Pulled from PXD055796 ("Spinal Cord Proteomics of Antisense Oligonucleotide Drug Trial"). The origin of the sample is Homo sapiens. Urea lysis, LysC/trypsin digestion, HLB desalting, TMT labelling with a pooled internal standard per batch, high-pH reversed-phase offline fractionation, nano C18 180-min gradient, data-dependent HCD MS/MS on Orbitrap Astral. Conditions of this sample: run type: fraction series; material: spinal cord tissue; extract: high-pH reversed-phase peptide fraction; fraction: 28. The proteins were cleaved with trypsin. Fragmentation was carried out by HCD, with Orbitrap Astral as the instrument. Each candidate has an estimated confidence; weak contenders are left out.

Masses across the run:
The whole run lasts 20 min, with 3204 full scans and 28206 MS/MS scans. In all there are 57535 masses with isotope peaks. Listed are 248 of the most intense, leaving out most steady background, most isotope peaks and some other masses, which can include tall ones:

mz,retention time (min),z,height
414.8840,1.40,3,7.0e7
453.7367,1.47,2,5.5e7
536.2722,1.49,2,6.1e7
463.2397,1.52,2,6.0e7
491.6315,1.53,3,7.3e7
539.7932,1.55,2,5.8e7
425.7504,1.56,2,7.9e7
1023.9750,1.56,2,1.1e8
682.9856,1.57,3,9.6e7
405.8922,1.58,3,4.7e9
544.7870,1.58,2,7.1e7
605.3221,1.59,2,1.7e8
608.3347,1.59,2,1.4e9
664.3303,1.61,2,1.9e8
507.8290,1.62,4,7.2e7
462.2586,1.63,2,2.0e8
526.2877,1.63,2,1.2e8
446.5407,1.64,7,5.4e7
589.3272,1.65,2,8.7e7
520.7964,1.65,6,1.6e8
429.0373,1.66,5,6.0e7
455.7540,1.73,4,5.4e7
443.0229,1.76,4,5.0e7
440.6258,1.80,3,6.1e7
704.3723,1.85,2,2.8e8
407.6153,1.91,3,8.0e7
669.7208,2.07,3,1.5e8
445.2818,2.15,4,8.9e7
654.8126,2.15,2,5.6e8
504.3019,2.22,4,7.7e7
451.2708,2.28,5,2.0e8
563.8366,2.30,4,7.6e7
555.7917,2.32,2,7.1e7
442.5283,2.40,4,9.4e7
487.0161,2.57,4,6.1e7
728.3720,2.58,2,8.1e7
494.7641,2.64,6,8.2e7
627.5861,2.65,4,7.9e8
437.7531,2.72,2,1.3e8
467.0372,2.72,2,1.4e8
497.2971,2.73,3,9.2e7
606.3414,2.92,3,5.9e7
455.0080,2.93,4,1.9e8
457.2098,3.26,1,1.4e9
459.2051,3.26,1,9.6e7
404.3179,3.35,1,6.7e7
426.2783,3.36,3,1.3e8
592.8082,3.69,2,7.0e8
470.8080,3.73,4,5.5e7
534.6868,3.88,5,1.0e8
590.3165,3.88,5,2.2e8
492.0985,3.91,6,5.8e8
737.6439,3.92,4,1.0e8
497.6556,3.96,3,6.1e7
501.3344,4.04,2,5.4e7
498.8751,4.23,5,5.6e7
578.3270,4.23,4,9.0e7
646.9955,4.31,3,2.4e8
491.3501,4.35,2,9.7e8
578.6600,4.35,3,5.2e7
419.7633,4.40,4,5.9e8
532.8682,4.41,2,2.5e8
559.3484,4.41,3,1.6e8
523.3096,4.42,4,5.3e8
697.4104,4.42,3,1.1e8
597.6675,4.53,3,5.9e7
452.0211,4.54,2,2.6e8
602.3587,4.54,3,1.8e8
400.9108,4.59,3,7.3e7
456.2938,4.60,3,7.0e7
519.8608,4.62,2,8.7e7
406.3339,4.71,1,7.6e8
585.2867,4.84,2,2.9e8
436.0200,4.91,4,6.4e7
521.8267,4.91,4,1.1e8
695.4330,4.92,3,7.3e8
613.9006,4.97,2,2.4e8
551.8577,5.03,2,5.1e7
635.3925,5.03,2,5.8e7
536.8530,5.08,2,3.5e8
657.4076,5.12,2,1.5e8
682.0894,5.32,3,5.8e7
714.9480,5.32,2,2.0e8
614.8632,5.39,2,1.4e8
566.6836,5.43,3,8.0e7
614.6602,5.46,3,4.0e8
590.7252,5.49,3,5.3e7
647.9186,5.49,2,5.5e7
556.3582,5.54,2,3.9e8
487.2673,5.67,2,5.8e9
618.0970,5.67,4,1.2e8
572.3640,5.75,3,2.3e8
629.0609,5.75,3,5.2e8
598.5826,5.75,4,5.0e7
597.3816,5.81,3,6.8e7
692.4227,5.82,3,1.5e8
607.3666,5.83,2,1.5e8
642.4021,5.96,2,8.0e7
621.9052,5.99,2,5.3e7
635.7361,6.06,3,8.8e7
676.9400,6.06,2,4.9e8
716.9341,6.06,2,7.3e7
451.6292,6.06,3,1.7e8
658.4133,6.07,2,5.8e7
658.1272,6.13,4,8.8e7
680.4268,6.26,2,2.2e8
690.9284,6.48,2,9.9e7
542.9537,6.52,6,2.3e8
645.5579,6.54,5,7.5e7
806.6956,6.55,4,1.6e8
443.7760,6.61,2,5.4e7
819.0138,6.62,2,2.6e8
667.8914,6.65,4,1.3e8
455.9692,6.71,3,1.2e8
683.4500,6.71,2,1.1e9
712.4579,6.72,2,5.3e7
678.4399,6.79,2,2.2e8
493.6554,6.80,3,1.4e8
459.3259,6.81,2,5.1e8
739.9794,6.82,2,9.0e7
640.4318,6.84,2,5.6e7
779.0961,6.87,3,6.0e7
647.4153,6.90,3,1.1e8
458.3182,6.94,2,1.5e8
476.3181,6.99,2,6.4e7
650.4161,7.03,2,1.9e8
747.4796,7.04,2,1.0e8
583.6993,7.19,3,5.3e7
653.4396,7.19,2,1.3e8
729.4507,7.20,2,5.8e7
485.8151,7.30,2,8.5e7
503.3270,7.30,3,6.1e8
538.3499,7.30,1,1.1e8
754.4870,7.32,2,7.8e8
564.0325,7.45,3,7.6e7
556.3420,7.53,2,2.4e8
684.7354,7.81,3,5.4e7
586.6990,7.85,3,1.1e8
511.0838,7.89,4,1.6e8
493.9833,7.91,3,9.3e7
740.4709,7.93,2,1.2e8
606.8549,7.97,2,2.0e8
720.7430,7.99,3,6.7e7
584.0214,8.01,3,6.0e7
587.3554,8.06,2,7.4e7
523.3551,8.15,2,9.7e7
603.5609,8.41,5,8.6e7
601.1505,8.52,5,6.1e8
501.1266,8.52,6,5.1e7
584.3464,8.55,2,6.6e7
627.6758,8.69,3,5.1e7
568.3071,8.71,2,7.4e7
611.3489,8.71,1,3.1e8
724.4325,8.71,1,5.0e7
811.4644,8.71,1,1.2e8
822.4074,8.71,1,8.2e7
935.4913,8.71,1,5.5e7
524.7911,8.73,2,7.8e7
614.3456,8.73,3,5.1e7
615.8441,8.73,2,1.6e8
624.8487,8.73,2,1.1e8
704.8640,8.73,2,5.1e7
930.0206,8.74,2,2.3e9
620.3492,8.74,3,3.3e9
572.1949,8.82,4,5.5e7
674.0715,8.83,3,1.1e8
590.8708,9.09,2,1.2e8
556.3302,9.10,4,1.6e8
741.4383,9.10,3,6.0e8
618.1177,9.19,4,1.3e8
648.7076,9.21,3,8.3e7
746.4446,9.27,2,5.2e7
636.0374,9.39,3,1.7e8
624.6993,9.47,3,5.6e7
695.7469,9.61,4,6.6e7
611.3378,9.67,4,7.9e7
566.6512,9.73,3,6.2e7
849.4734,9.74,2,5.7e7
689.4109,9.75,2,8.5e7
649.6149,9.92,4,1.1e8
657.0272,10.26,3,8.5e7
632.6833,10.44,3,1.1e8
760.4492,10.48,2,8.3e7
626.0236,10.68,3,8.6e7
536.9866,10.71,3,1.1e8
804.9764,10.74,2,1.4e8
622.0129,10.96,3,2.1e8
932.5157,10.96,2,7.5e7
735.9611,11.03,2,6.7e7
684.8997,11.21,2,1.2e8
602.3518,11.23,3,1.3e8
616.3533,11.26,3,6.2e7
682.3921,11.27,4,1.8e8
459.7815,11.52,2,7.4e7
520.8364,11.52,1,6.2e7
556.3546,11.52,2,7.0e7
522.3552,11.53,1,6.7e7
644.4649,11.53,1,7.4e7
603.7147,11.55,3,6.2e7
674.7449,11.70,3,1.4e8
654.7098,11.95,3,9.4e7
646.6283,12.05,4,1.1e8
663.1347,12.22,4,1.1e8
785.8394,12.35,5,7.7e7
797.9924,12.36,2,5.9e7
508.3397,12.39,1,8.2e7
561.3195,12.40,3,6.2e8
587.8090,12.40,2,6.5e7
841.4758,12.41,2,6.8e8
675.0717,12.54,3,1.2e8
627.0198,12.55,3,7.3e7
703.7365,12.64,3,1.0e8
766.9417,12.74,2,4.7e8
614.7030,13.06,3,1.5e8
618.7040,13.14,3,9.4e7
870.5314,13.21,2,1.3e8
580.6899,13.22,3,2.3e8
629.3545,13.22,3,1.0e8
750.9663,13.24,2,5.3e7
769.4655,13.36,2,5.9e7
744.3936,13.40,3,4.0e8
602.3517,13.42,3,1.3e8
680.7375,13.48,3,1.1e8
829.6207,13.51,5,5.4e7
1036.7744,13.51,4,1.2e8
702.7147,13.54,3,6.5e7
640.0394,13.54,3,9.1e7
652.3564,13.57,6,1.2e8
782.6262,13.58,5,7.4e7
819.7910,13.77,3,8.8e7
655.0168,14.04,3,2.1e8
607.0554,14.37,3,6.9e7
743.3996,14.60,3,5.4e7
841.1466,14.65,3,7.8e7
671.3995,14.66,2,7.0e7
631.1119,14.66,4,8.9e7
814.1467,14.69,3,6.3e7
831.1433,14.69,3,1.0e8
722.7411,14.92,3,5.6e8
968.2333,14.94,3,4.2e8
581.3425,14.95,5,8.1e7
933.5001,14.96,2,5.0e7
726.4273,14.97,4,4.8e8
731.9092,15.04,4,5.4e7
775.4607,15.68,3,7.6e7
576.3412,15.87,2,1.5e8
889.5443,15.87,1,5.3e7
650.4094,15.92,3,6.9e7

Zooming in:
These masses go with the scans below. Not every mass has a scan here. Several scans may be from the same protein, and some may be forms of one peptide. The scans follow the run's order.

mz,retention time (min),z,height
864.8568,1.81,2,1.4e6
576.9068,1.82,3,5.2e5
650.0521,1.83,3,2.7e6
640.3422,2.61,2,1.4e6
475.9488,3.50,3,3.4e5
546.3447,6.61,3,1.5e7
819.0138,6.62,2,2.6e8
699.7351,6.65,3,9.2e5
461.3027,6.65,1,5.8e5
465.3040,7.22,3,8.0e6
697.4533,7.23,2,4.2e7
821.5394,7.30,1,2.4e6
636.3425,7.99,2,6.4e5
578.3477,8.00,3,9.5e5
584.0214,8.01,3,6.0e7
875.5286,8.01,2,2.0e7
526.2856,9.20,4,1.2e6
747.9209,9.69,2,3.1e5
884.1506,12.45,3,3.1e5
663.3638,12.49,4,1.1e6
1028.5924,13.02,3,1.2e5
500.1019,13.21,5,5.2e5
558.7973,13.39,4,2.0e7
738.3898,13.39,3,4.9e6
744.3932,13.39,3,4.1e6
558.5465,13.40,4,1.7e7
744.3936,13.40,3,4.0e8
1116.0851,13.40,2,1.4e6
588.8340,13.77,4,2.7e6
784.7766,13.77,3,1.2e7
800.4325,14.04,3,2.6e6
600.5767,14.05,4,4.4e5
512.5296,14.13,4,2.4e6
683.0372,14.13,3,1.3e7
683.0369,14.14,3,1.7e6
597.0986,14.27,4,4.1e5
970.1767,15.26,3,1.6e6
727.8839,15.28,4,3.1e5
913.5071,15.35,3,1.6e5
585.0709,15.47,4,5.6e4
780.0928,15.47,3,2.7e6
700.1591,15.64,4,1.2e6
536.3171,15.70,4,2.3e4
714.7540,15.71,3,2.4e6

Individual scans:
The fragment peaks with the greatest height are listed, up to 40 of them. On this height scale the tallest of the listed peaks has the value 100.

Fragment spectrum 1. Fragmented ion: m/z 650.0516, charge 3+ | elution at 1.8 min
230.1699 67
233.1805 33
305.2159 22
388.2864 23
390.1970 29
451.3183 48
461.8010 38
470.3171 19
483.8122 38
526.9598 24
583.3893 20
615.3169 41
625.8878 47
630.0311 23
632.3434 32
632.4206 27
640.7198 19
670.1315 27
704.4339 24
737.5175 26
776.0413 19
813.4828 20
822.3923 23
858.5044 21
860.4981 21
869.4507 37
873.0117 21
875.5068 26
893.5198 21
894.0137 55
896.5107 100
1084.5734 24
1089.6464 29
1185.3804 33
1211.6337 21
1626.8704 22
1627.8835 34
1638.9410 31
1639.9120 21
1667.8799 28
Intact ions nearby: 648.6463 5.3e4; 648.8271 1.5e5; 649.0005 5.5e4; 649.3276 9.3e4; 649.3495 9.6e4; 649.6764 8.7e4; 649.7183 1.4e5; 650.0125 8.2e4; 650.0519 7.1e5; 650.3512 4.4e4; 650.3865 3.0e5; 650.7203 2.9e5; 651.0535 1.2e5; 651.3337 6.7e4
Suggested sequence: (+304.21)-K(+304.21)QTIGNSC(+57.02)K(+304.21)
Conf.: very strong, 99%
Source protein: Eukaryotic translation initiation factor 5 (EIF5, P55010)
Ions assigned:
451.32: y1
869.45: y5
1211.63: y8
737.52: b1
483.81: b3++
625.89: b6++
305.22: intact tag

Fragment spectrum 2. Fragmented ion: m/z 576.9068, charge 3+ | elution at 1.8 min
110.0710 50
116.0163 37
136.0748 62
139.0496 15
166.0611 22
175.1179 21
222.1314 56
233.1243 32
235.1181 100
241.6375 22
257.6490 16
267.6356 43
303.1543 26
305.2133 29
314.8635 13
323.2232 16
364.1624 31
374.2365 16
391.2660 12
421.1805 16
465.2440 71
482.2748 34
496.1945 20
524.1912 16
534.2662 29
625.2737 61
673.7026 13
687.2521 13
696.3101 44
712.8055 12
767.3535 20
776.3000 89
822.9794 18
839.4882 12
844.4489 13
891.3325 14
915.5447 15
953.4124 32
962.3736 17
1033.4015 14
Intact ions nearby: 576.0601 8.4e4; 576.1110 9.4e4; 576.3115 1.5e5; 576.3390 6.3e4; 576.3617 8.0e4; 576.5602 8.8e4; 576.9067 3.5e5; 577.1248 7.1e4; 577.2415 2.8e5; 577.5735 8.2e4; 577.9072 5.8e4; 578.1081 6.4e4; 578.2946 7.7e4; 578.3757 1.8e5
Suggested sequence: (+304.21)-C(+57.02)C(+57.02)AAADPHEC(+57.02)YA
Conf.: very strong, 99%
Source protein: Albumin (ALB, P02768)
Ions assigned:
776.30: y6
891.33: y7
962.37: y8
1033.40: y9
465.24: b1
625.27: b2
696.31: b3
767.35: b4
953.41: b6
235.12: int. PH
364.16: int. PHE
421.18: int. ADPH
524.19: int. PHEC(+57.02)
687.25: int. PHEC(+57.02)Y
110.07: immonium H
136.07: immonium Y
305.21: intact tag

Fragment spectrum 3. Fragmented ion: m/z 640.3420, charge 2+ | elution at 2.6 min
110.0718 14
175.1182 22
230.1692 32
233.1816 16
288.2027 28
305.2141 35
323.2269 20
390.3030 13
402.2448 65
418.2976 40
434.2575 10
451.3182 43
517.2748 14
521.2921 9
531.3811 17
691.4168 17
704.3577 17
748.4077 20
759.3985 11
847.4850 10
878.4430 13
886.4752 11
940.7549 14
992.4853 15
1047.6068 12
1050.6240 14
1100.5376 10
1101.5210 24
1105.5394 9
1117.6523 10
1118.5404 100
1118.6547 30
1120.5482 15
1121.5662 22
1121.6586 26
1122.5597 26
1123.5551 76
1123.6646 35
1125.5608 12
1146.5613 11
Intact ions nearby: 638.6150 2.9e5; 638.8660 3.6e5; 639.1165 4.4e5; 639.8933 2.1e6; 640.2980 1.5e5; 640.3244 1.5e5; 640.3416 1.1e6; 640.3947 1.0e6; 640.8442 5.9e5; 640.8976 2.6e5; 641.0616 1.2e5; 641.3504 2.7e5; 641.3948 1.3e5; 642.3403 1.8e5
Suggested sequence: (+304.21)-SELEDNIR
Conf.: very strong, 99%
Source protein: Apolipoprotein L1 (APOL1, O14791)
Ions assigned:
175.12: y1
288.20: y2
402.24: y3
517.27: y4
759.40: y6
521.29: b2
878.44: b5
992.49: b6
305.21: intact tag

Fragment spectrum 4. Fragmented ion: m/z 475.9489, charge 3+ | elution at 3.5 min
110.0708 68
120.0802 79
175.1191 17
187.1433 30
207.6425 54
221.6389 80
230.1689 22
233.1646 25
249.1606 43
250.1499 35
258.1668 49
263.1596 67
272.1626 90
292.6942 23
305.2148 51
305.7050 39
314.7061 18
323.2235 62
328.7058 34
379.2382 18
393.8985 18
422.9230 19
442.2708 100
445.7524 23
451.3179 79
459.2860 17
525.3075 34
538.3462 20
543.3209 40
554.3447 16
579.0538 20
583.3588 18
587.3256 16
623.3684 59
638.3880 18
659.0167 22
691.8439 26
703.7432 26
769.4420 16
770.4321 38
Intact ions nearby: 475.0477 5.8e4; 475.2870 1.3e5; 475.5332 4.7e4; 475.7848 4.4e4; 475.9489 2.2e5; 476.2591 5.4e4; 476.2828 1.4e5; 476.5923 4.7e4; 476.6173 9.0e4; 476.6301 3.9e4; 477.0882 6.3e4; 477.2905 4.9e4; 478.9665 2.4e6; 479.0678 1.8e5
Suggested sequence: (+304.21)-HTLFGDK(+304.21)
Conf.: strong, 95%
Source protein: Albumin (ALB, P02768)
Ions assigned:
451.32: y1
623.37: y3
770.43: y4
442.27: b1
221.64: b1++
543.32: b2
272.16: b2++
328.71: b3++
525.31: b2-H2O
263.16: b2-H2O++
638.39: b3-H2O
110.07: immonium H
120.08: immonium F
305.21: intact tag

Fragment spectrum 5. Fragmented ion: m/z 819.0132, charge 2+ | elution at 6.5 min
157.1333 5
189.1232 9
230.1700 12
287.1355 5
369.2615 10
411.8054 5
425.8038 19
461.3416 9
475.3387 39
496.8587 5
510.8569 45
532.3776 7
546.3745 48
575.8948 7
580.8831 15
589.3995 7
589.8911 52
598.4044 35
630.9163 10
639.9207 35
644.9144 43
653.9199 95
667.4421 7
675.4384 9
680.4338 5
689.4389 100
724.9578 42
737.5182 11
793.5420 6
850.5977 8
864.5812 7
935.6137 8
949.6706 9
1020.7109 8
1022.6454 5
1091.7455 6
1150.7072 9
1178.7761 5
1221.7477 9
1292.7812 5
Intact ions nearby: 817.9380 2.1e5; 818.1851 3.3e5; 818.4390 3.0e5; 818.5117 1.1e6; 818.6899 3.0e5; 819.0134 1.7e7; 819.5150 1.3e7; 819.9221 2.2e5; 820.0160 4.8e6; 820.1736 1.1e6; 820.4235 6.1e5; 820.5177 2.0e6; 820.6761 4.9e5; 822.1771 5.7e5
Suggested sequence: (+304.21)-K(+304.21)LVAASQAALG
Conf.: very strong, 99%
Source protein: Albumin (ALB, P02768)
Ions assigned:
189.12: y2
737.52: b1
850.60: b2
949.67: b3
1020.71: b4
1091.75: b5
546.37: b5++
1178.78: b6
589.89: b6++
653.92: b7++
689.44: b8++
724.96: b9++
580.88: b6-H2O++
644.91: b7-H2O++
680.43: b8-H2O++
287.14: int. ASQ

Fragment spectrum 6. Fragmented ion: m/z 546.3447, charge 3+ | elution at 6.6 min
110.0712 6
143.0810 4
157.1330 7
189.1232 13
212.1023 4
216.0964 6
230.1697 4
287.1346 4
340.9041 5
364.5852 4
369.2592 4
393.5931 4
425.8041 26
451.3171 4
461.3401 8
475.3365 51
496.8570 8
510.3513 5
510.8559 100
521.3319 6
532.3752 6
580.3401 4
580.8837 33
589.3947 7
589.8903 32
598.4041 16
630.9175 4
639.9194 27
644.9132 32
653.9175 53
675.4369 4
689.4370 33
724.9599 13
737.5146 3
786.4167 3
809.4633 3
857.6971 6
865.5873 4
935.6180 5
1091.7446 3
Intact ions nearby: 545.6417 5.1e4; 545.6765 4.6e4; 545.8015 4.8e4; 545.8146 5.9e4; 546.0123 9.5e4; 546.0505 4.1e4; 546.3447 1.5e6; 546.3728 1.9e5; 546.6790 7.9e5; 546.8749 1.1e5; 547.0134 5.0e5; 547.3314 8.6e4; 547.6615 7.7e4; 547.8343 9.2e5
The same neutral mass as scan 5, in a different charge state and at about the same time. Shared peaks include that scan's b1, b5, b6++, b7++, b8++, b9++ and y2.
Suggested sequence: (+304.21)-K(+304.21)LVAASQAALG
Conf.: very strong, 99%
Source protein: Albumin (ALB, P02768)
Ions assigned:
189.12: y2
737.51: b1
369.26: b1++
425.80: b2++
475.34: b3++
510.86: b4++
1091.74: b5
589.89: b6++
653.92: b7++
689.44: b8++
724.96: b9++
580.88: b6-H2O++
644.91: b7-H2O++
143.08: int. AA
216.10: int. SQ
287.13: int. ASQ

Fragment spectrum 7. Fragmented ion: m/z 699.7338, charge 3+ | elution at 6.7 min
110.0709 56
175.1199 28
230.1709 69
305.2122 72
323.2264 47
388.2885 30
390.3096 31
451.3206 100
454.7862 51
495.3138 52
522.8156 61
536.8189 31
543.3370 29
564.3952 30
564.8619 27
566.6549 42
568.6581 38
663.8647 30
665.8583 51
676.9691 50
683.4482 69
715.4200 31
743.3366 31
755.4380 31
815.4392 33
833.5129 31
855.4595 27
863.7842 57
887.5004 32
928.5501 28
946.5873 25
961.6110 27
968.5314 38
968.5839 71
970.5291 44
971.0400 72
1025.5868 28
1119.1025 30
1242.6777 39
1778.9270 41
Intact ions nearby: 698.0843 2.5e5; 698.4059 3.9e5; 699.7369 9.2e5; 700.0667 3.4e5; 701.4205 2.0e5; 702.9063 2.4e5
Suggested sequence: (+304.21)-K(+304.21)GDYPLFGC(+57.02)K(+304.21)
Conf.: strong, 90%
Source protein: mRNA cap guanine-N(7) methyltransferase (RNMT, O43148)
Ions assigned:
451.32: y1
815.44: y4
1025.59: y6
536.82: b4++
715.42: b7++
305.21: intact tag

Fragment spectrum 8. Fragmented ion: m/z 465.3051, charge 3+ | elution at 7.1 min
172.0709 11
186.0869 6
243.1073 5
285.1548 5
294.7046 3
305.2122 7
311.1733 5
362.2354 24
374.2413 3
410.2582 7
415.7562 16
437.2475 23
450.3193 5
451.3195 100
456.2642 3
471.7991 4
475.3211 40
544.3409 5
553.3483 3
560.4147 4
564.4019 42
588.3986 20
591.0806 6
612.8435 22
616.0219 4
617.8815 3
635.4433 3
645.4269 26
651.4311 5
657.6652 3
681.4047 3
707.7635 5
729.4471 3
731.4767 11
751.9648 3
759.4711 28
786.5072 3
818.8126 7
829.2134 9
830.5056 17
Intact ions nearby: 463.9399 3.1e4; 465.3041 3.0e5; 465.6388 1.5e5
Suggested sequence: (+304.21)-GILGNAIK(+304.21)
Conf.: very strong, 99%
Source protein: Phospholipid hydroperoxide glutathione peroxidase GPX4 (GPX4, P36969)
Ions assigned:
451.32: y1
564.40: y2
635.44: y3
362.24: b1
475.32: b2
588.40: b3
645.43: b4
759.47: b5
830.51: b6
731.48: y4-H2O
560.41: a3
172.07: int. GN
186.09: int. NA
243.11: int. GNA
285.15: int. LGN
305.21: intact tag

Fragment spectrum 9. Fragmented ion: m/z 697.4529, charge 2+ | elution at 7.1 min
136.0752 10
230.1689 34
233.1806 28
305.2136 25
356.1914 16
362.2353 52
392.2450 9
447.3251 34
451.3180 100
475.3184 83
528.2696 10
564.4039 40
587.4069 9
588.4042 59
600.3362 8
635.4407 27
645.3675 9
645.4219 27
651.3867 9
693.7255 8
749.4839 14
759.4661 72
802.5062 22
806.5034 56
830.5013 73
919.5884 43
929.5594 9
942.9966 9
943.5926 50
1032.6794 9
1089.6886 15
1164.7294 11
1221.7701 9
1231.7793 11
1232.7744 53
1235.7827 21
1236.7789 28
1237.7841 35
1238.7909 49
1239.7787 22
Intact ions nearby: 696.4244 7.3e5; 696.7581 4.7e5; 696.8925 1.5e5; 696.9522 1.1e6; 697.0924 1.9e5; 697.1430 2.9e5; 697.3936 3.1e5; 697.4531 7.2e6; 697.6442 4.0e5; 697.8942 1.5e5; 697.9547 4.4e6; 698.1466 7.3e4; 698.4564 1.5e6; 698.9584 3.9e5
Same neutral mass as scan 8, in a different charge state and at about the same time. Recurring here: scan 8's b2, b3, b4, b5, b6, y1, y2 and y3.
Suggested sequence: (+304.21)-GILGNAIK(+304.21)
Conf.: very strong, 99%
Source protein: Phospholipid hydroperoxide glutathione peroxidase GPX4 (GPX4, P36969)
Ions assigned:
451.32: y1
564.40: y2
635.44: y3
749.48: y4
806.50: y5
919.59: y6
1032.68: y7
362.24: b1
475.32: b2
588.40: b3
645.42: b4
759.47: b5
830.50: b6
943.59: b7
447.33: a2
802.51: a6
356.19: int. LGNA
305.21: intact tag

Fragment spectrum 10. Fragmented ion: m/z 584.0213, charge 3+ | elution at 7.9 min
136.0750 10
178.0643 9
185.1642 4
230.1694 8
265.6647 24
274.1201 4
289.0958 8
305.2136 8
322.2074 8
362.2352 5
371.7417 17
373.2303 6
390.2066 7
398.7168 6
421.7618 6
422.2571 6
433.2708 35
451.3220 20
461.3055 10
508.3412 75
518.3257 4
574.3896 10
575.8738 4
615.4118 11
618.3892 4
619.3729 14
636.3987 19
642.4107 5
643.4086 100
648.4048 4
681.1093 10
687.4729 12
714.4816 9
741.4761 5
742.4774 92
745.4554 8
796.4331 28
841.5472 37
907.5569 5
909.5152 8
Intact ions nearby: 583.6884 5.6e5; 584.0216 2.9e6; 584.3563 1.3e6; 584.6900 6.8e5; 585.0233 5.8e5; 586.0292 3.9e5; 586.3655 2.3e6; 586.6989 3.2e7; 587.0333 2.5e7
Suggested sequence: (+304.21)-GAPLVVIC(+57.02)QGK(+304.21)
Conf.: very strong, 99%
Source protein: Dihydropyrimidinase-related protein 3 (DPYSL3, Q14195)
Ions assigned:
451.32: y1
508.34: y2
636.40: y3
796.43: y4
398.72: y4++
909.52: y5
362.24: b1
433.27: b2
643.41: b4
742.48: b5
841.55: b6
618.39: y3-H2O
619.37: y3-NH3
390.21: y4-NH3++
615.41: a4
714.48: a5
274.12: int. IC(+57.02)
289.10: int. C(+57.02)Q
305.21: intact tag

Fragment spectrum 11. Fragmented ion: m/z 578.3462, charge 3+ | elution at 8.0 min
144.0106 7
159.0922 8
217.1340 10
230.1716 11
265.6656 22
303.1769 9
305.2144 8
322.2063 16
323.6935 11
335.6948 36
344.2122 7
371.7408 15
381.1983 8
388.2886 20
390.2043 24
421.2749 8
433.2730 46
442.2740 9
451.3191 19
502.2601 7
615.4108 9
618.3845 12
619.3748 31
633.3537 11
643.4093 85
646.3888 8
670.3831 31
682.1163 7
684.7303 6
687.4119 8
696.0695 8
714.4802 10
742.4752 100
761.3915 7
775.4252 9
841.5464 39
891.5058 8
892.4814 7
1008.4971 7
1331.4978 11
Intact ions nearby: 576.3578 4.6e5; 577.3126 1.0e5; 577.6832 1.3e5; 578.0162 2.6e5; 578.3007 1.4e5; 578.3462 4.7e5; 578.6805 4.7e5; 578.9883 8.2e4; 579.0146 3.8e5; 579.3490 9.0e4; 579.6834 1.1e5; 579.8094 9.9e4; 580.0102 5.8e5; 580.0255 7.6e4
Against scan 10, the neutral mass is about 17.03 Da lighter. The peaks in common include that scan's b2, b4, b5, b6 and y1. Moved by the same mass, divided by the ion's charge: scan 10's y3 to 619.37, y4++ to 390.20, y5 to 892.48.
Suggested sequence: (+304.21)-GAPLVVIC(+57.02)Q(-17.03)GK(+304.21)
Conf.: moderate, 75%
Source protein: Dihydropyrimidinase-related protein 3 (DPYSL3, Q14195), if the peptide is right
Ions assigned:
451.32: y1
619.37: y3
390.20: y4++
892.48: y5
433.27: b2
643.41: b4
742.48: b5
841.55: b6
761.39: y4-H2O
615.41: a4
714.48: a5
305.21: intact tag

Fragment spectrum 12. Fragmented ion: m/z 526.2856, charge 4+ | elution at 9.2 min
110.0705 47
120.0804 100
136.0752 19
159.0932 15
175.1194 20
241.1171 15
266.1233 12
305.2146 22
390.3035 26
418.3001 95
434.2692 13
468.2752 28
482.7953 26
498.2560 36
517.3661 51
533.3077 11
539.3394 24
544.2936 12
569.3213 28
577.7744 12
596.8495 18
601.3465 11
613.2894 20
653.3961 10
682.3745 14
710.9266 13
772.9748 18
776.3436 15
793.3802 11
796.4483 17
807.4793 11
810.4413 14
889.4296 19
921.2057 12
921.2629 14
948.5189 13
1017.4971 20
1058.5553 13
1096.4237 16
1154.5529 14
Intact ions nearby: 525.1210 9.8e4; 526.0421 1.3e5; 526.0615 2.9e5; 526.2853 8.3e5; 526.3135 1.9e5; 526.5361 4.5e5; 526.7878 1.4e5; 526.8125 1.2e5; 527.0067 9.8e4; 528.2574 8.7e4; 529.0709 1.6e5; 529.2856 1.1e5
Suggested sequence: (+304.21)-IVFGNIHQIYDWHR
Conf.: very strong, 99%
Source protein: Triple functional domain protein (TRIO, O75962)
Ions assigned:
175.12: y1
498.26: y3
613.29: y4
776.34: y5
889.43: y6
1017.50: y7
1154.55: y8
577.77: y8++
793.38: y12++
418.30: b1
517.37: b2
241.12: y3-NH3++
390.30: a1
266.12: int. HQ
110.07: immonium H
120.08: immonium F
136.08: immonium Y
159.09: immonium W
305.21: intact tag

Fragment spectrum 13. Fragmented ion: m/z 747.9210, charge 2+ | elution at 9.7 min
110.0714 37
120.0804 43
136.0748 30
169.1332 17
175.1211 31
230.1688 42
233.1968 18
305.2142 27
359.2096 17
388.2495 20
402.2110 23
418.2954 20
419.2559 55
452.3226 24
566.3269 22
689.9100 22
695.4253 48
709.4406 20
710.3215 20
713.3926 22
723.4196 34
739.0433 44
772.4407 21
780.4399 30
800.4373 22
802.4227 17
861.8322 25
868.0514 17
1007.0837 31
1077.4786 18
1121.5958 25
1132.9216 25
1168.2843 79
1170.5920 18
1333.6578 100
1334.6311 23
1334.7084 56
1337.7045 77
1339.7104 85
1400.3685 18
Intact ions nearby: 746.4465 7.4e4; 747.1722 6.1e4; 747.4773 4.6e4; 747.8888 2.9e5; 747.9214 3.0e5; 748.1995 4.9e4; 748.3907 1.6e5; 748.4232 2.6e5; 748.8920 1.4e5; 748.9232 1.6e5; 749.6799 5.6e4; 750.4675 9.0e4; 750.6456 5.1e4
Suggested sequence: (+304.21)-NFFSPLNPVR
Conf.: very strong, 99%
Source protein: Heterogeneous nuclear ribonucleoprotein H (HNRNPH1, P31943) (or a close relative)
Ions assigned:
175.12: y1
695.43: y6
419.26: b1
566.33: b2
713.39: b3
800.44: b4
120.08: immonium F
305.21: intact tag

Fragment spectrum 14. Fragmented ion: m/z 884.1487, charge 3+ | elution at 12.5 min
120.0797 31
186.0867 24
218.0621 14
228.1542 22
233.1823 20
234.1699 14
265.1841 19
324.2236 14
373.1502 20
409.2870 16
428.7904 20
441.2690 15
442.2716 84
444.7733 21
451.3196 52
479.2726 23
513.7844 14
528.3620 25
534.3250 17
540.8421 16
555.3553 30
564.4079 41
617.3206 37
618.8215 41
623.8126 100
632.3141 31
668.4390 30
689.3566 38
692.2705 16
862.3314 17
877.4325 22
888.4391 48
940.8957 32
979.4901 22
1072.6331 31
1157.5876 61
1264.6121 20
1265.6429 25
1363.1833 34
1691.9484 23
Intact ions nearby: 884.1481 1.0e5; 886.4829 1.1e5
Suggested sequence: (+304.21)-HILYGC(+57.02)SELFNATQFIK(+304.21) picked at isotope +1
Conf.: very strong, 99%
Source protein: Sec1 family domain-containing protein 1 (SCFD1, Q8WVM8)
Ions assigned:
451.32: y1
564.41: y2
442.27: b1
555.36: b2
668.44: b3
444.77: b5++
1264.61: b8
689.36: b9++
623.81: b8-H2O++
120.08: immonium F

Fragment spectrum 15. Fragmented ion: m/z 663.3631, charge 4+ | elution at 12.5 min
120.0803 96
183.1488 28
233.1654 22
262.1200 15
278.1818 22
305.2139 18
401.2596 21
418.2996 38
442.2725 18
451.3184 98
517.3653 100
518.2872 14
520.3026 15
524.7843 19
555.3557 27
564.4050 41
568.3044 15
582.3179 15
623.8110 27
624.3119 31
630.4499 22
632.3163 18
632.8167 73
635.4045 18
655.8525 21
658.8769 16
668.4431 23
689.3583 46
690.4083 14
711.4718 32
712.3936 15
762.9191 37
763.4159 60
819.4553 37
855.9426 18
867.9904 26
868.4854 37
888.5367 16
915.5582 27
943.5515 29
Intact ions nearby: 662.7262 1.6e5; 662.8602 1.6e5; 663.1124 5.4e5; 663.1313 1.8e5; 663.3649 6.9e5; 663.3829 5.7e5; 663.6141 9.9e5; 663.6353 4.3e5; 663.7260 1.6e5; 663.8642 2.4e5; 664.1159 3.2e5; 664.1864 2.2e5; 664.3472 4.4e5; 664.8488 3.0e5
Suggested sequence: (+304.21)-HILYGC(+57.02)SELFNATQFIK(+304.21) picked at isotope +1
Conf.: very strong, 99%
Source protein: Sec1 family domain-containing protein 1 (SCFD1, Q8WVM8)
Ions assigned:
451.32: y1
564.41: y2
711.47: y3
442.27: b1
555.36: b2
278.18: b2++
668.44: b3
888.54: b5
524.78: b6++
568.30: b7++
632.82: b8++
689.36: b9++
623.81: b8-H2O++
262.12: int. FN
120.08: immonium F
305.21: intact tag
624.31: b8-H2O++ isotope

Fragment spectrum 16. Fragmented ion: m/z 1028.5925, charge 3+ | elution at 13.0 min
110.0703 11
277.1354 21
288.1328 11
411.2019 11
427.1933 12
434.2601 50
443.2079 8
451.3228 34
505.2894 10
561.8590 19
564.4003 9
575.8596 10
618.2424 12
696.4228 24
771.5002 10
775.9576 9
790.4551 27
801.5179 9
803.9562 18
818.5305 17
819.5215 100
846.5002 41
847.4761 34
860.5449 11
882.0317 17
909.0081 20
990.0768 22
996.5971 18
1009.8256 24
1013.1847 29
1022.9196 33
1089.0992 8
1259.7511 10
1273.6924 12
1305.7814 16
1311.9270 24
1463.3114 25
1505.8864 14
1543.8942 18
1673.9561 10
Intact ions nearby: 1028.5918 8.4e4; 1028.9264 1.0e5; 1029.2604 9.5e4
Suggested sequence: (+304.21)-EAVK(+304.21)NLEWIAGGTWTPSALK(+304.21)
Conf.: strong, 90%
Source protein: Collagen alpha-2(VI) chain (COL6A2, P12110)
Ions assigned:
451.32: y1
564.40: y2
819.52: y5
1505.89: y12
434.26: b1
505.29: b2
575.86: b5++
846.50: b9++
882.03: b10++
801.52: y5-H2O
1673.96: b9-H2O
1022.92: p-NH3+++
288.13: int. TW

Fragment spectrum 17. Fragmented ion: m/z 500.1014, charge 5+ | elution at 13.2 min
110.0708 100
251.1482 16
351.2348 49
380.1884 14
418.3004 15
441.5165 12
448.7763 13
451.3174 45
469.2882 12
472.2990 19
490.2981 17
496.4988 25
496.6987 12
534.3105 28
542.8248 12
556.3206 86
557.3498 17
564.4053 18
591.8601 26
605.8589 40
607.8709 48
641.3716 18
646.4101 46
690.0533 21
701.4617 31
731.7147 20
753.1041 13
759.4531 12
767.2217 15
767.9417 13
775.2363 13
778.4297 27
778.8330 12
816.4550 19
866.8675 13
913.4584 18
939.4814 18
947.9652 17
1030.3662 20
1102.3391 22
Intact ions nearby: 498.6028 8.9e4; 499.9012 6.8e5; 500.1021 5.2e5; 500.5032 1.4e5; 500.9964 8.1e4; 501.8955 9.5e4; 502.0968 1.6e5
Suggested sequence: (+304.21)-LIDLHTNVATAVLEHIK(+304.21) picked at isotope +1
Conf.: very strong, 99%
Source protein: Sec1 family domain-containing protein 1 (SCFD1, Q8WVM8)
Ions assigned:
451.32: y1
564.41: y2
701.46: y3
351.23: y3++
472.30: y5++
557.35: y7++
607.87: y8++
418.30: b1
646.41: b3
448.78: b5++
556.32: b7++
605.86: b8++
641.37: b9++
490.30: b6-H2O++
767.94: b12-H2O++
496.50: p-NH3^5
251.15: int. LH
110.07: immonium H
496.70: p-NH3^5 isotope

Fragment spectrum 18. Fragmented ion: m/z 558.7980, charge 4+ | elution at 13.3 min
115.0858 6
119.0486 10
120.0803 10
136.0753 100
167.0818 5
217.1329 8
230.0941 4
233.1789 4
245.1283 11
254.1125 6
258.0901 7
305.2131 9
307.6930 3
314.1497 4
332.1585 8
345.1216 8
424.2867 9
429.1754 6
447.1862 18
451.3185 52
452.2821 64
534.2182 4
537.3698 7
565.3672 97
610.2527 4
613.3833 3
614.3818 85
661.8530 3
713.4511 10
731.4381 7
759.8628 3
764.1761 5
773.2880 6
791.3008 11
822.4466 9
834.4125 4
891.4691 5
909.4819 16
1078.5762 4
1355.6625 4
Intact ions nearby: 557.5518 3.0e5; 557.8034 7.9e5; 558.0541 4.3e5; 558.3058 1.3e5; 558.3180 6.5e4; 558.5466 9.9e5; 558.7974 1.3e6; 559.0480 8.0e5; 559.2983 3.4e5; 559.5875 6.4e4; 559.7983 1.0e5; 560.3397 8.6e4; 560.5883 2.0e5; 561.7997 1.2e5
Suggested sequence: (+304.21)-FIPC(+57.02)SPFSDYVYK(+304.21) picked at isotope +1
Conf.: very strong, 99%
Source protein: Dihydropyrimidinase-related protein 3 (DPYSL3, Q14195)
Ions assigned:
451.32: y1
614.38: y2
307.69: y2++
713.45: y3
1078.58: y6
661.85: y8++
452.28: b1
565.37: b2
822.45: b4
909.48: b5
1355.66: b9
891.47: b5-H2O
424.29: a1
537.37: a2
217.13: int. PF-CO
230.09: int. PC(+57.02)-CO
245.13: int. PF
258.09: int. PC(+57.02)
314.15: int. SPF-H2O
332.16: int. SPF
345.12: int. PC(+57.02)S
447.19: int. PFSD
610.25: int. PFSDY
120.08: immonium F
136.08: immonium Y
305.21: intact tag

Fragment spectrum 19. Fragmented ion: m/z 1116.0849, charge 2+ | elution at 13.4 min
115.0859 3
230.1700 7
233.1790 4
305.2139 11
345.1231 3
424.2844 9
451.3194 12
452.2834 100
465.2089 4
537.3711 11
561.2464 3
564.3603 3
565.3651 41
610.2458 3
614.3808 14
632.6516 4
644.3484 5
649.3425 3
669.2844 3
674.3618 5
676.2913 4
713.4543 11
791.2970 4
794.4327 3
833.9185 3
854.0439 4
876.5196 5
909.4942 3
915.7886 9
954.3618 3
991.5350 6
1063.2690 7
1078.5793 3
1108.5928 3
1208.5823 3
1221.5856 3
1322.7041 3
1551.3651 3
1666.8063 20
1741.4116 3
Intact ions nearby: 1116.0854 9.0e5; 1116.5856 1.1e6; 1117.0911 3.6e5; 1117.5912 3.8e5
Suggested sequence: (+304.21)-FIPC(+57.02)SPFSDYVYK(+304.21)
Conf.: very strong, 99%
Source protein: Dihydropyrimidinase-related protein 3 (DPYSL3, Q14195)
Ions assigned:
451.32: y1
614.38: y2
713.45: y3
876.52: y4
991.54: y5
1078.58: y6
1322.70: y8
1666.81: y11
833.92: y11++
452.28: b1
565.37: b2
909.49: b5
424.28: a1
537.37: a2
345.12: int. PC(+57.02)S
305.21: intact tag

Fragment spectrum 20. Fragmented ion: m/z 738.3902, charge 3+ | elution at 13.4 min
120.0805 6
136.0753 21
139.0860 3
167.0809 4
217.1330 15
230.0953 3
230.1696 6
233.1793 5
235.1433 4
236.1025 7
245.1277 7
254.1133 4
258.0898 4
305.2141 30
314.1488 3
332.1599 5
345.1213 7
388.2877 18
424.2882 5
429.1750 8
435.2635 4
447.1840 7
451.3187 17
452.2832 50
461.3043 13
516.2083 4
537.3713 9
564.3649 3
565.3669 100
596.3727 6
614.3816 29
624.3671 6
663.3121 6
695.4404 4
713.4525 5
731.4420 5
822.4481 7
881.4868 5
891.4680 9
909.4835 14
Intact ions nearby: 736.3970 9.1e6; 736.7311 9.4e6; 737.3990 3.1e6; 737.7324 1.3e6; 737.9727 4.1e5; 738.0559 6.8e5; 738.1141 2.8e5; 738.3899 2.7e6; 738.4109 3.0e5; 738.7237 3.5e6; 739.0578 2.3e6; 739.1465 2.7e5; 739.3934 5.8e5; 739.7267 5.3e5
Suggested sequence: (+304.21)-FIPC(+57.02)SPFS(-18.01)DYVYK(+304.21)
Conf.: weak, 50%
Other candidates: (+304.21)-FIPC(+57.02)SPFSD(-18.01)YVYK(+304.21) - very weak, 35%
Positional isomers that this scan does not fully resolve.
Source protein: Dihydropyrimidinase-related protein 3 (DPYSL3, Q14195)
Ions assigned for the leading candidate:
451.32: y1
614.38: y2
713.45: y3
452.28: b1
565.37: b2
822.45: b4
909.48: b5
596.37: y2-H2O
695.44: y3-H2O
891.47: b5-H2O
424.29: a1
537.37: a2
881.49: a5
217.13: int. PF-CO
230.10: int. PC(+57.02)-CO
245.13: int. PF
258.09: int. PC(+57.02)
314.15: int. PFS(-18.01)
332.16: int. SPF
345.12: int. PC(+57.02)S
429.18: int. PFS(-18.01)D
447.18: int. S(-18.01)DYV
120.08: immonium F
136.08: immonium Y
305.21: intact tag

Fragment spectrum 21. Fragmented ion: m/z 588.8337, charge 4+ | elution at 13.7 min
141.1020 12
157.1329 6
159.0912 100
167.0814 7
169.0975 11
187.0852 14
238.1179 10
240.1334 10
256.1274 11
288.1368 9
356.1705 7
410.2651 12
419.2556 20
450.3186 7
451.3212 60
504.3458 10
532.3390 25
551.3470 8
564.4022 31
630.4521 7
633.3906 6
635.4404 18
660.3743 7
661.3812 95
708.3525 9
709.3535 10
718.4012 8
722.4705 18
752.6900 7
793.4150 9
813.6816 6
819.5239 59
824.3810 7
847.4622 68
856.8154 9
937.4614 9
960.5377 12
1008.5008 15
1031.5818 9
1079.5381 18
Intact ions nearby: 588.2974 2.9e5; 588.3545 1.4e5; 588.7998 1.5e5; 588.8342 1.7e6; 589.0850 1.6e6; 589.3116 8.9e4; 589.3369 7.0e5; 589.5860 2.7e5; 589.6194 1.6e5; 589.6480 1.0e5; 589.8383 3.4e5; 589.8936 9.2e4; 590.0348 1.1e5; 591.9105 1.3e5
Relative to scan 16, this peptide measures about 731.45 Da lighter. Shared peaks include that scan's y1, y2 and y5.
Suggested sequence: (+304.21)-NLEWIAGGTWTPSALK(+304.21)
Conf.: very strong, 99%
Source protein: Collagen alpha-2(VI) chain (COL6A2, P12110)
Ions assigned:
451.32: y1
564.40: y2
635.44: y3
722.47: y4
819.52: y5
410.27: y5++
419.26: b1
532.34: b2
661.38: b3
847.46: b4
960.54: b5
1031.58: b6
504.35: a2
633.39: a3
238.12: int. PSA-H2O
256.13: int. PSA
159.09: immonium W

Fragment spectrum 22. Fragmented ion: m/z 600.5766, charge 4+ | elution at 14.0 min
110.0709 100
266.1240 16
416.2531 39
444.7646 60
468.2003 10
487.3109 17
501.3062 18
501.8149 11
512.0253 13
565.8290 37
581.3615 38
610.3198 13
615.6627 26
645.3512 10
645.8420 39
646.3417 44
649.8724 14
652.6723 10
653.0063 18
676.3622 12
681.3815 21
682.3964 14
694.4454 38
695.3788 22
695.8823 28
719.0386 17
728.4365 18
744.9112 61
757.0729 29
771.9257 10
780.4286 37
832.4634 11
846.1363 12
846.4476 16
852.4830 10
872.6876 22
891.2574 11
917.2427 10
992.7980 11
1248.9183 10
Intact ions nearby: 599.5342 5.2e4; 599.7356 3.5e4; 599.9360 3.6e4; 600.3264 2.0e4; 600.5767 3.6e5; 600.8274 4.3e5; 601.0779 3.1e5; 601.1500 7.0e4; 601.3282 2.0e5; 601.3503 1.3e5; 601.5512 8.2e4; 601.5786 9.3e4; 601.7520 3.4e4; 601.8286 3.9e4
Suggested sequence: (+304.21)-YLLHGLEC(+57.02)VVAMHQAQLI
Conf.: very strong, 99%
Source protein: Eukaryotic translation initiation factor 5 (EIF5, P55010)
Ions assigned:
581.36: b2
694.45: b3
416.25: b4++
444.76: b5++
501.31: b6++
565.83: b7++
645.84: b8++
695.38: b9++
744.91: b10++
780.43: b11++
652.67: b14+++
676.36: b15+++
719.04: b16+++
266.12: int. HQ
468.20: int. AMHQ
110.07: immonium H
646.34: b8++ isotope
653.01: b14+++ isotope
695.88: b9++ isotope

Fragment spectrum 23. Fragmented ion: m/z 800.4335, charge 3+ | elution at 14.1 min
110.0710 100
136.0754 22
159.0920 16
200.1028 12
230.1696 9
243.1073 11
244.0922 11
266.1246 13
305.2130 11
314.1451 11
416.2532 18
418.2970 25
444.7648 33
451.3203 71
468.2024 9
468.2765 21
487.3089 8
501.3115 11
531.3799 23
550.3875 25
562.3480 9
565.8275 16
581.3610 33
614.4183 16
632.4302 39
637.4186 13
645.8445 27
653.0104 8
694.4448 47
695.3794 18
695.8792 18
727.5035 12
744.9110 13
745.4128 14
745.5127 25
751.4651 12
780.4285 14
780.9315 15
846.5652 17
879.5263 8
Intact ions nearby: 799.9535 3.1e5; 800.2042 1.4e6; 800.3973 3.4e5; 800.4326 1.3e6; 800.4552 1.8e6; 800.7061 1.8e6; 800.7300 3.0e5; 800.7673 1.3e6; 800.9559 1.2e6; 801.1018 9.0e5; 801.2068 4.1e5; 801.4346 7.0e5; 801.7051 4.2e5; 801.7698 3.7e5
Same neutral mass as scan 22, at another charge and at about the same time. The peaks in common include scan 22's b4++, b5++, b6++, b7++, b8++, b9++, b10++ and b11++.
Suggested sequence: (+304.21)-YLLHGLEC(+57.02)VVAMHQAQLI
Conf.: very strong, 99%
Source protein: Eukaryotic translation initiation factor 5 (EIF5, P55010)
Ions assigned:
468.28: b1
581.36: b2
694.44: b3
416.25: b4++
444.76: b5++
501.31: b6++
565.83: b7++
645.84: b8++
695.38: b9++
744.91: b10++
780.43: b11++
200.10: int. QA
266.12: int. HQ
468.20: int. AMHQ
110.07: immonium H
136.08: immonium Y
305.21: intact tag
695.88: b9++ isotope
745.41: b10++ isotope
780.93: b11++ isotope

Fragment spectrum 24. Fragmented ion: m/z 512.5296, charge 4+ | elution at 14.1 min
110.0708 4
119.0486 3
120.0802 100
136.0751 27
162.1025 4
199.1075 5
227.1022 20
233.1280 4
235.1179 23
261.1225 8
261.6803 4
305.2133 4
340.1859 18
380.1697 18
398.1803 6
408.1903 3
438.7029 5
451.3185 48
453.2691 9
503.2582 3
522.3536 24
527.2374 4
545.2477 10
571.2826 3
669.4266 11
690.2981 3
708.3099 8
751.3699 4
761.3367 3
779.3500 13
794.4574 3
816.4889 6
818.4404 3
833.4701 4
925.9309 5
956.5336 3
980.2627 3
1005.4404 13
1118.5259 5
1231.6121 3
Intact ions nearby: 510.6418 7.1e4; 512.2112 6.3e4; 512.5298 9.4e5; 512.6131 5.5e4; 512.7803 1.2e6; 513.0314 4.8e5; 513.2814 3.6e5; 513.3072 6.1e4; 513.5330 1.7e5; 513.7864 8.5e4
Suggested sequence: HPYFYAPELLFFAK(+304.21)
Conf.: very strong, 99%
Source protein: Albumin (ALB, P02768)
Ions assigned:
451.32: y1
522.35: y2
261.68: y2++
669.43: y3
816.49: y4
235.12: b2
398.18: b3
545.25: b4
708.31: b5
779.35: b6
438.70: b7++
1005.44: b8
1118.53: b9
1231.61: b10
380.17: b3-H2O
527.24: b4-H2O
690.30: b5-H2O
761.34: b6-H2O
199.11: int. PE-CO
227.10: int. PE
233.13: int. PY-CO
261.12: int. PY
340.19: int. PEL
408.19: int. PYF
453.27: int. PELL
110.07: immonium H
120.08: immonium F
136.08: immonium Y
305.21: intact tag

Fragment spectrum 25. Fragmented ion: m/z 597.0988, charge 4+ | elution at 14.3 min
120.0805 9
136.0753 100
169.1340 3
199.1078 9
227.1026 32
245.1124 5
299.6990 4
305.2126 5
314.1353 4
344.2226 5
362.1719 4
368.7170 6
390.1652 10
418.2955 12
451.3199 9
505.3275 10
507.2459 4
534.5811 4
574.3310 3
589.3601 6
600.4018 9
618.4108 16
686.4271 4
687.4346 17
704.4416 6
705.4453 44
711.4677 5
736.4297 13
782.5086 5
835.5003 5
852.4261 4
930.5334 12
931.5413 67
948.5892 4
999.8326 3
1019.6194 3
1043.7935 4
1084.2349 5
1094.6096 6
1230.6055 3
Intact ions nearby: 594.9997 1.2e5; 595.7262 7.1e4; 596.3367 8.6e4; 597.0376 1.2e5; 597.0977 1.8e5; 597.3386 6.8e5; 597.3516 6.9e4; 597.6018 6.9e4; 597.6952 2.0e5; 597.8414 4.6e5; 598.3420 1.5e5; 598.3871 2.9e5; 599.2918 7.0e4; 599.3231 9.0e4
Suggested sequence: (+304.21)-AAAAFVLANENNIALFK(+304.21)
Conf.: very strong, 99%
Source protein: Ran-binding protein 6 (RANBP6, O60518)
Ions assigned:
451.32: y1
299.70: y2++
711.47: y3
782.51: y4
505.33: y6++
589.36: b4
736.43: b5
835.50: b6
948.59: b7
1019.62: b8
120.08: immonium F
305.21: intact tag

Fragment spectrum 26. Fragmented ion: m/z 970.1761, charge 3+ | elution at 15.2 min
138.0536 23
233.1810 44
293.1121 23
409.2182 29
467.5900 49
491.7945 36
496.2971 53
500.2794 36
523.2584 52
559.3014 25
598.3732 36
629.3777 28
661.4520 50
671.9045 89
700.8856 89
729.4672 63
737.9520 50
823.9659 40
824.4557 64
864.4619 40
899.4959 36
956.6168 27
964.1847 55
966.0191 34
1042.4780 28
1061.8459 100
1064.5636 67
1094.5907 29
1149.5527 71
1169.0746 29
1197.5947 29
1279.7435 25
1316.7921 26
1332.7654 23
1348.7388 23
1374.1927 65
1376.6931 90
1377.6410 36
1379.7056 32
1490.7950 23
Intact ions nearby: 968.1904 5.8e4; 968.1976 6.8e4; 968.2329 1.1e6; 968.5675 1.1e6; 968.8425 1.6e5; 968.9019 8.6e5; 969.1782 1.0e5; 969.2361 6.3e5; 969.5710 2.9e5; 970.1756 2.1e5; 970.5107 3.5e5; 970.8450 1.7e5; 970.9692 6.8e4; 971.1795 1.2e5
Suggested sequence: (+304.21)-NYAEAK(+304.21)DVFLGMFLYEYAR
Conf.: weak, 60%
Source protein: Albumin (ALB, P02768), if the peptide is right
Ions assigned:
409.22: y3
1149.55: y9
700.89: b7++
823.97: b9++
966.02: b12-NH3++
964.18: p-H2O+++

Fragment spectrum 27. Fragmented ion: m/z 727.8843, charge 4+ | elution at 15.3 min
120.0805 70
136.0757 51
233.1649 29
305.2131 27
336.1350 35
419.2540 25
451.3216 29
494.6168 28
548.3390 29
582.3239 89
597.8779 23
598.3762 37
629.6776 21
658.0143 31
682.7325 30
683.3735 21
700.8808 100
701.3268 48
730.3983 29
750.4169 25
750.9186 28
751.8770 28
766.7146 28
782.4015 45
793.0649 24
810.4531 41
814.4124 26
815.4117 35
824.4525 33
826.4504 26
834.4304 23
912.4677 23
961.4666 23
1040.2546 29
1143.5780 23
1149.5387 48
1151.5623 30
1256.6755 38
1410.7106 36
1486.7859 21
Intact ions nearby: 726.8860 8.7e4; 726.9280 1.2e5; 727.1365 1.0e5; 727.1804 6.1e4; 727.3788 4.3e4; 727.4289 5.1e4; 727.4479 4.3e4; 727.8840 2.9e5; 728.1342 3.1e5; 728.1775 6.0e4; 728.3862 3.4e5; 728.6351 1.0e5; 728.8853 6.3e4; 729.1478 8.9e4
Suggested sequence: (+304.21)-NYAEAK(+304.21)DVFLGMFLYEYAR
Conf.: very strong, 99%
Source protein: Albumin (ALB, P02768)
Ions assigned:
701.33: y5
814.41: y6
961.47: y7
1149.54: y9
419.25: b1
582.32: b2
782.40: b4
700.88: b7++
750.42: b8++
336.14: int. GMF
120.08: immonium F
136.08: immonium Y
305.21: intact tag
750.92: b8++ isotope

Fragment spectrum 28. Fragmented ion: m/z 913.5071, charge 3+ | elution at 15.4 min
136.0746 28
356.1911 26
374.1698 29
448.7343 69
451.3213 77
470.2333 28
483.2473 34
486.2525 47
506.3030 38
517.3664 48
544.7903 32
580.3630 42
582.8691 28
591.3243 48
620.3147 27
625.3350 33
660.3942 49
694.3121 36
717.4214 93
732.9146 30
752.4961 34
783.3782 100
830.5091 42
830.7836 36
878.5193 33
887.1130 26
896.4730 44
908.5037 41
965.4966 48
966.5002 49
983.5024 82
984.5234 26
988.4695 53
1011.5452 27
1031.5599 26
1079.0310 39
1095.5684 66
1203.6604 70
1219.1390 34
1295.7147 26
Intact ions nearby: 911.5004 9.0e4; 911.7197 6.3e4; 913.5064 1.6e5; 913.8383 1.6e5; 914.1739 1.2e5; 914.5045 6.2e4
Suggested sequence: (+304.21)-AEDYLSVVLNQLC(+57.02)VLHEK(+304.21)
Conf.: strong, 90%
Source protein: Albumin (ALB, P02768)
Ions assigned:
451.32: y1
580.36: y2
717.42: y3
830.51: y4
878.52: y12++
620.31: b3
783.38: b4
896.47: b5
983.50: b6
965.50: b6-H2O
356.19: int. LNQ
136.07: immonium Y
966.50: b6-H2O isotope

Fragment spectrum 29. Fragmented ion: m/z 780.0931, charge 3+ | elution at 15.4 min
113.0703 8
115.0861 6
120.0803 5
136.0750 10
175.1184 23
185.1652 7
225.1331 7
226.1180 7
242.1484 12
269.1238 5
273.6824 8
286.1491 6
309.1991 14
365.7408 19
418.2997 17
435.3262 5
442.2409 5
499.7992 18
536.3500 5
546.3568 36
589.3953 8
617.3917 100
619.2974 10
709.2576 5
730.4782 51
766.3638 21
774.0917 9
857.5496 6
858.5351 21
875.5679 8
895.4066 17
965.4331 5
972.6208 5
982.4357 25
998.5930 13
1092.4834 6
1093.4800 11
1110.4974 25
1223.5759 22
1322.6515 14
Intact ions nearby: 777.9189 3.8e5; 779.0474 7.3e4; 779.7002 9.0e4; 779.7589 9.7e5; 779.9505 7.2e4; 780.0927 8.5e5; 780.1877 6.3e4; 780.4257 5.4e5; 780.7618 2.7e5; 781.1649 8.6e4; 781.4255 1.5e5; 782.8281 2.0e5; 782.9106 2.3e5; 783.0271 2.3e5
Suggested sequence: (+304.21)-LQALQ(+0.98)RVLQSEFC(+57.02)NAVR picked at isotope +1
Conf.: moderate, 80%
Other candidates: (+304.21)-LQALQRVLQSEFC(+57.02)NAVR picked at isotope +2 - very weak, 10%
The extra dalton could be deamidation or an isotope peak.
Source protein: Protein lin-7 homolog C (LIN7C, Q9NUP9)
Ions assigned for the leading candidate:
175.12: y1
619.30: y5
766.36: y6
895.41: y7
982.44: y8
1110.50: y9
1223.58: y10
1322.65: y11
418.30: b1
546.36: b2
617.39: b3
730.48: b4
442.24: y4-NH3
1092.48: y9-H2O
1093.48: y9-NH3
998.59: b6-NH3
499.80: b6-NH3++
589.40: a3
774.09: p-NH3+++
242.15: int. LQ
286.15: int. Q(+0.98)R
120.08: immonium F

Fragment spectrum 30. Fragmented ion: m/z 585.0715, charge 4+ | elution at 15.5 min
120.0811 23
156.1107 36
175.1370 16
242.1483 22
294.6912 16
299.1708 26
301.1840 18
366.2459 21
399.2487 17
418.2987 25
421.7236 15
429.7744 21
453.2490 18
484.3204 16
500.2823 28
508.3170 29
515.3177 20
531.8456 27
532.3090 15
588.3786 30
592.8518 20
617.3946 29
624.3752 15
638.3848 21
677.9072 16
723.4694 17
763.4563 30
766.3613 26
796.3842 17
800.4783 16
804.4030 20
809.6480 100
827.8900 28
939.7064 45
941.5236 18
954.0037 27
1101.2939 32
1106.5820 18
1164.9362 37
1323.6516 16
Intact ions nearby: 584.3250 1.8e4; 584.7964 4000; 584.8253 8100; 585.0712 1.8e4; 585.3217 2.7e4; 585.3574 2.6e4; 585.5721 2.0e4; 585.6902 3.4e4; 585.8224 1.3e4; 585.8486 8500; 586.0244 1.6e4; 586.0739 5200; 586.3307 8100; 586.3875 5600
Suggested sequence: no reliable match

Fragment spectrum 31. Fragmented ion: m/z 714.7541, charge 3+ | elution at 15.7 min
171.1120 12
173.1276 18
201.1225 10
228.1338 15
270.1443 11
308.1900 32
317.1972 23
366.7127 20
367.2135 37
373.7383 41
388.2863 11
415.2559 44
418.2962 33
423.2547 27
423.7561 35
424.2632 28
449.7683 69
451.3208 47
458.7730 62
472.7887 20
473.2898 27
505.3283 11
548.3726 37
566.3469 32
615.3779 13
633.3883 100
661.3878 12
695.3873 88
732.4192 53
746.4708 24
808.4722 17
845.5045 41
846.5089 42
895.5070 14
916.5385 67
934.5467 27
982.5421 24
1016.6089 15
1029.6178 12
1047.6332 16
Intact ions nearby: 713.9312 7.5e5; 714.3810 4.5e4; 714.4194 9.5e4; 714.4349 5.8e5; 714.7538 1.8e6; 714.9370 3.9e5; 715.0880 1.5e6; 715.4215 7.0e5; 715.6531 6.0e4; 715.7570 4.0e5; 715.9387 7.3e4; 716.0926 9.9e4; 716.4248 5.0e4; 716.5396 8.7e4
Suggested sequence: (+304.21)-LSQLTSLLSSIEDK(+304.21)
Conf.: very strong, 99%
Source protein: Phosphatidylinositol 3,4,5-trisphosphate 5-phosphatase 1 (INPP5D, Q92835)
Ions assigned:
451.32: y1
566.35: y2
695.39: y3
808.47: y4
895.51: y5
982.54: y6
418.30: b1
505.33: b2
633.39: b3
746.47: b4
934.55: b6
1047.63: b7
615.38: b3-H2O
916.54: b6-H2O
1029.62: b7-H2O
173.13: int. SL-CO
201.12: int. SL
415.26: int. LTSL

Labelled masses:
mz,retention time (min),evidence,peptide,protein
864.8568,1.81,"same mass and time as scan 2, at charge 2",(+304.21)-C(+57.02)C(+57.02)AAADPHEC(+57.02)YA,ALB
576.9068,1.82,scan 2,(+304.21)-C(+57.02)C(+57.02)AAADPHEC(+57.02)YA,ALB
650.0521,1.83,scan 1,(+304.21)-K(+304.21)QTIGNSC(+57.02)K(+304.21),EIF5
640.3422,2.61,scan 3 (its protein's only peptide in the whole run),(+304.21)-SELEDNIR,APOL1 (rests on one peptide)
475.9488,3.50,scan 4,(+304.21)-HTLFGDK(+304.21),ALB
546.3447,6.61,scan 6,(+304.21)-K(+304.21)LVAASQAALG,ALB
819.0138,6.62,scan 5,(+304.21)-K(+304.21)LVAASQAALG,ALB
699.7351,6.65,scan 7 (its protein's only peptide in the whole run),(+304.21)-K(+304.21)GDYPLFGC(+57.02)K(+304.21),RNMT (rests on one peptide)
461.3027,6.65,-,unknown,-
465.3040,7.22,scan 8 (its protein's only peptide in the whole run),(+304.21)-GILGNAIK(+304.21),GPX4 (rests on one peptide)
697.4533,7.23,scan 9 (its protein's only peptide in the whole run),(+304.21)-GILGNAIK(+304.21),GPX4 (rests on one peptide)
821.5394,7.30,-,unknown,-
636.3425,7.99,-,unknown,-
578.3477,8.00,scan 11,(+304.21)-GAPLVVIC(+57.02)Q(-17.03)GK(+304.21) (uncertain),"DPYSL3, if the peptide is right"
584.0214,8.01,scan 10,(+304.21)-GAPLVVIC(+57.02)QGK(+304.21),DPYSL3
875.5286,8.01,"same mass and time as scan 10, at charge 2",(+304.21)-GAPLVVIC(+57.02)QGK(+304.21),DPYSL3
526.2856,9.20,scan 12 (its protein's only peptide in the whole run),(+304.21)-IVFGNIHQIYDWHR,TRIO (rests on one peptide)
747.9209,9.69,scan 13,(+304.21)-NFFSPLNPVR,HNRNPH1 (or a close relative)
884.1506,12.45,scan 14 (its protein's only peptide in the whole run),(+304.21)-HILYGC(+57.02)SELFNATQFIK(+304.21) picked at isotope +1,SCFD1 (rests on one peptide)
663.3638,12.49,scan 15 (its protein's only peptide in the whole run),(+304.21)-HILYGC(+57.02)SELFNATQFIK(+304.21) picked at isotope +1,SCFD1 (rests on one peptide)
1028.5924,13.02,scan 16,(+304.21)-EAVK(+304.21)NLEWIAGGTWTPSALK(+304.21),COL6A2
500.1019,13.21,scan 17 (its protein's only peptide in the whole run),(+304.21)-LIDLHTNVATAVLEHIK(+304.21) picked at isotope +1,SCFD1 (rests on one peptide)
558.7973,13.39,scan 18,(+304.21)-FIPC(+57.02)SPFSDYVYK(+304.21) picked at isotope +1,DPYSL3
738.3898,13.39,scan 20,(+304.21)-FIPC(+57.02)SPFS(-18.01)DYVYK(+304.21) (site uncertain),DPYSL3
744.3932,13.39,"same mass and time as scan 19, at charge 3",(+304.21)-FIPC(+57.02)SPFSDYVYK(+304.21),DPYSL3
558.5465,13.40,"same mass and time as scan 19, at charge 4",(+304.21)-FIPC(+57.02)SPFSDYVYK(+304.21),DPYSL3
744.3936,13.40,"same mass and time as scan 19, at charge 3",(+304.21)-FIPC(+57.02)SPFSDYVYK(+304.21),DPYSL3
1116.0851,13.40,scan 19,(+304.21)-FIPC(+57.02)SPFSDYVYK(+304.21),DPYSL3
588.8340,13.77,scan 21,(+304.21)-NLEWIAGGTWTPSALK(+304.21),COL6A2
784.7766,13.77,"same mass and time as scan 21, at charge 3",(+304.21)-NLEWIAGGTWTPSALK(+304.21),COL6A2
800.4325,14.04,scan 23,(+304.21)-YLLHGLEC(+57.02)VVAMHQAQLI,EIF5
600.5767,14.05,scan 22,(+304.21)-YLLHGLEC(+57.02)VVAMHQAQLI,EIF5
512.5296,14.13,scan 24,HPYFYAPELLFFAK(+304.21),ALB
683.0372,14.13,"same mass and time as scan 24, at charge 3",HPYFYAPELLFFAK(+304.21),ALB
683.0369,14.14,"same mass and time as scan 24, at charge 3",HPYFYAPELLFFAK(+304.21),ALB
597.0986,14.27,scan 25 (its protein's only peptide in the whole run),(+304.21)-AAAAFVLANENNIALFK(+304.21),RANBP6 (rests on one peptide)
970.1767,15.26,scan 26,(+304.21)-NYAEAK(+304.21)DVFLGMFLYEYAR (uncertain),"ALB, if the peptide is right"
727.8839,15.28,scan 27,(+304.21)-NYAEAK(+304.21)DVFLGMFLYEYAR,ALB
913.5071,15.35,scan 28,(+304.21)-AEDYLSVVLNQLC(+57.02)VLHEK(+304.21),ALB
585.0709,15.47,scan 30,unknown,-
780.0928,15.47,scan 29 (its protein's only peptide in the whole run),(+304.21)-LQALQ(+0.98)RVLQSEFC(+57.02)NAVR picked at isotope +1 (uncertain),LIN7C (rests on one peptide)
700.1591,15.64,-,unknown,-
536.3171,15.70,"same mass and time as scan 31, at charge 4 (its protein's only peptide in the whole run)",(+304.21)-LSQLTSLLSSIEDK(+304.21),INPP5D (rests on one peptide)
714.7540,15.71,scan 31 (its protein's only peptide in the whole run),(+304.21)-LSQLTSLLSSIEDK(+304.21),INPP5D (rests on one peptide)

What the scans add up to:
- Scans 1, 22 and 23: 2 peptides of Eukaryotic translation initiation factor 5 (EIF5, P55010). These scans cover residues 115-123 and 313-330 of its 431 residues.
- Scans 2, 4, 5, 6, 24, 27 and 28: 6 peptides of Albumin (ALB, P02768). These scans cover residues 91-97, 170-183, 342-360, 384-395, 473-490 and 598-608 of its 609 residues. Scan 26 may belong here too.
- Scans 10, 18, 19 and 20: 2 peptides of Dihydropyrimidinase-related protein 3 (DPYSL3, Q14195). These scans cover residues 441-451 and 468-480 of its 570 residues. Scan 11 may belong here too.
- Scans 14, 15 and 17: 2 peptides of Sec1 family domain-containing protein 1 (SCFD1, Q8WVM8). These scans cover residues 398-414 and 618-634 of its 642 residues.
- Scans 16 and 21: 2 peptides of Collagen alpha-2(VI) chain (COL6A2, P12110). These scans cover residues 689-708 of its 1019 residues.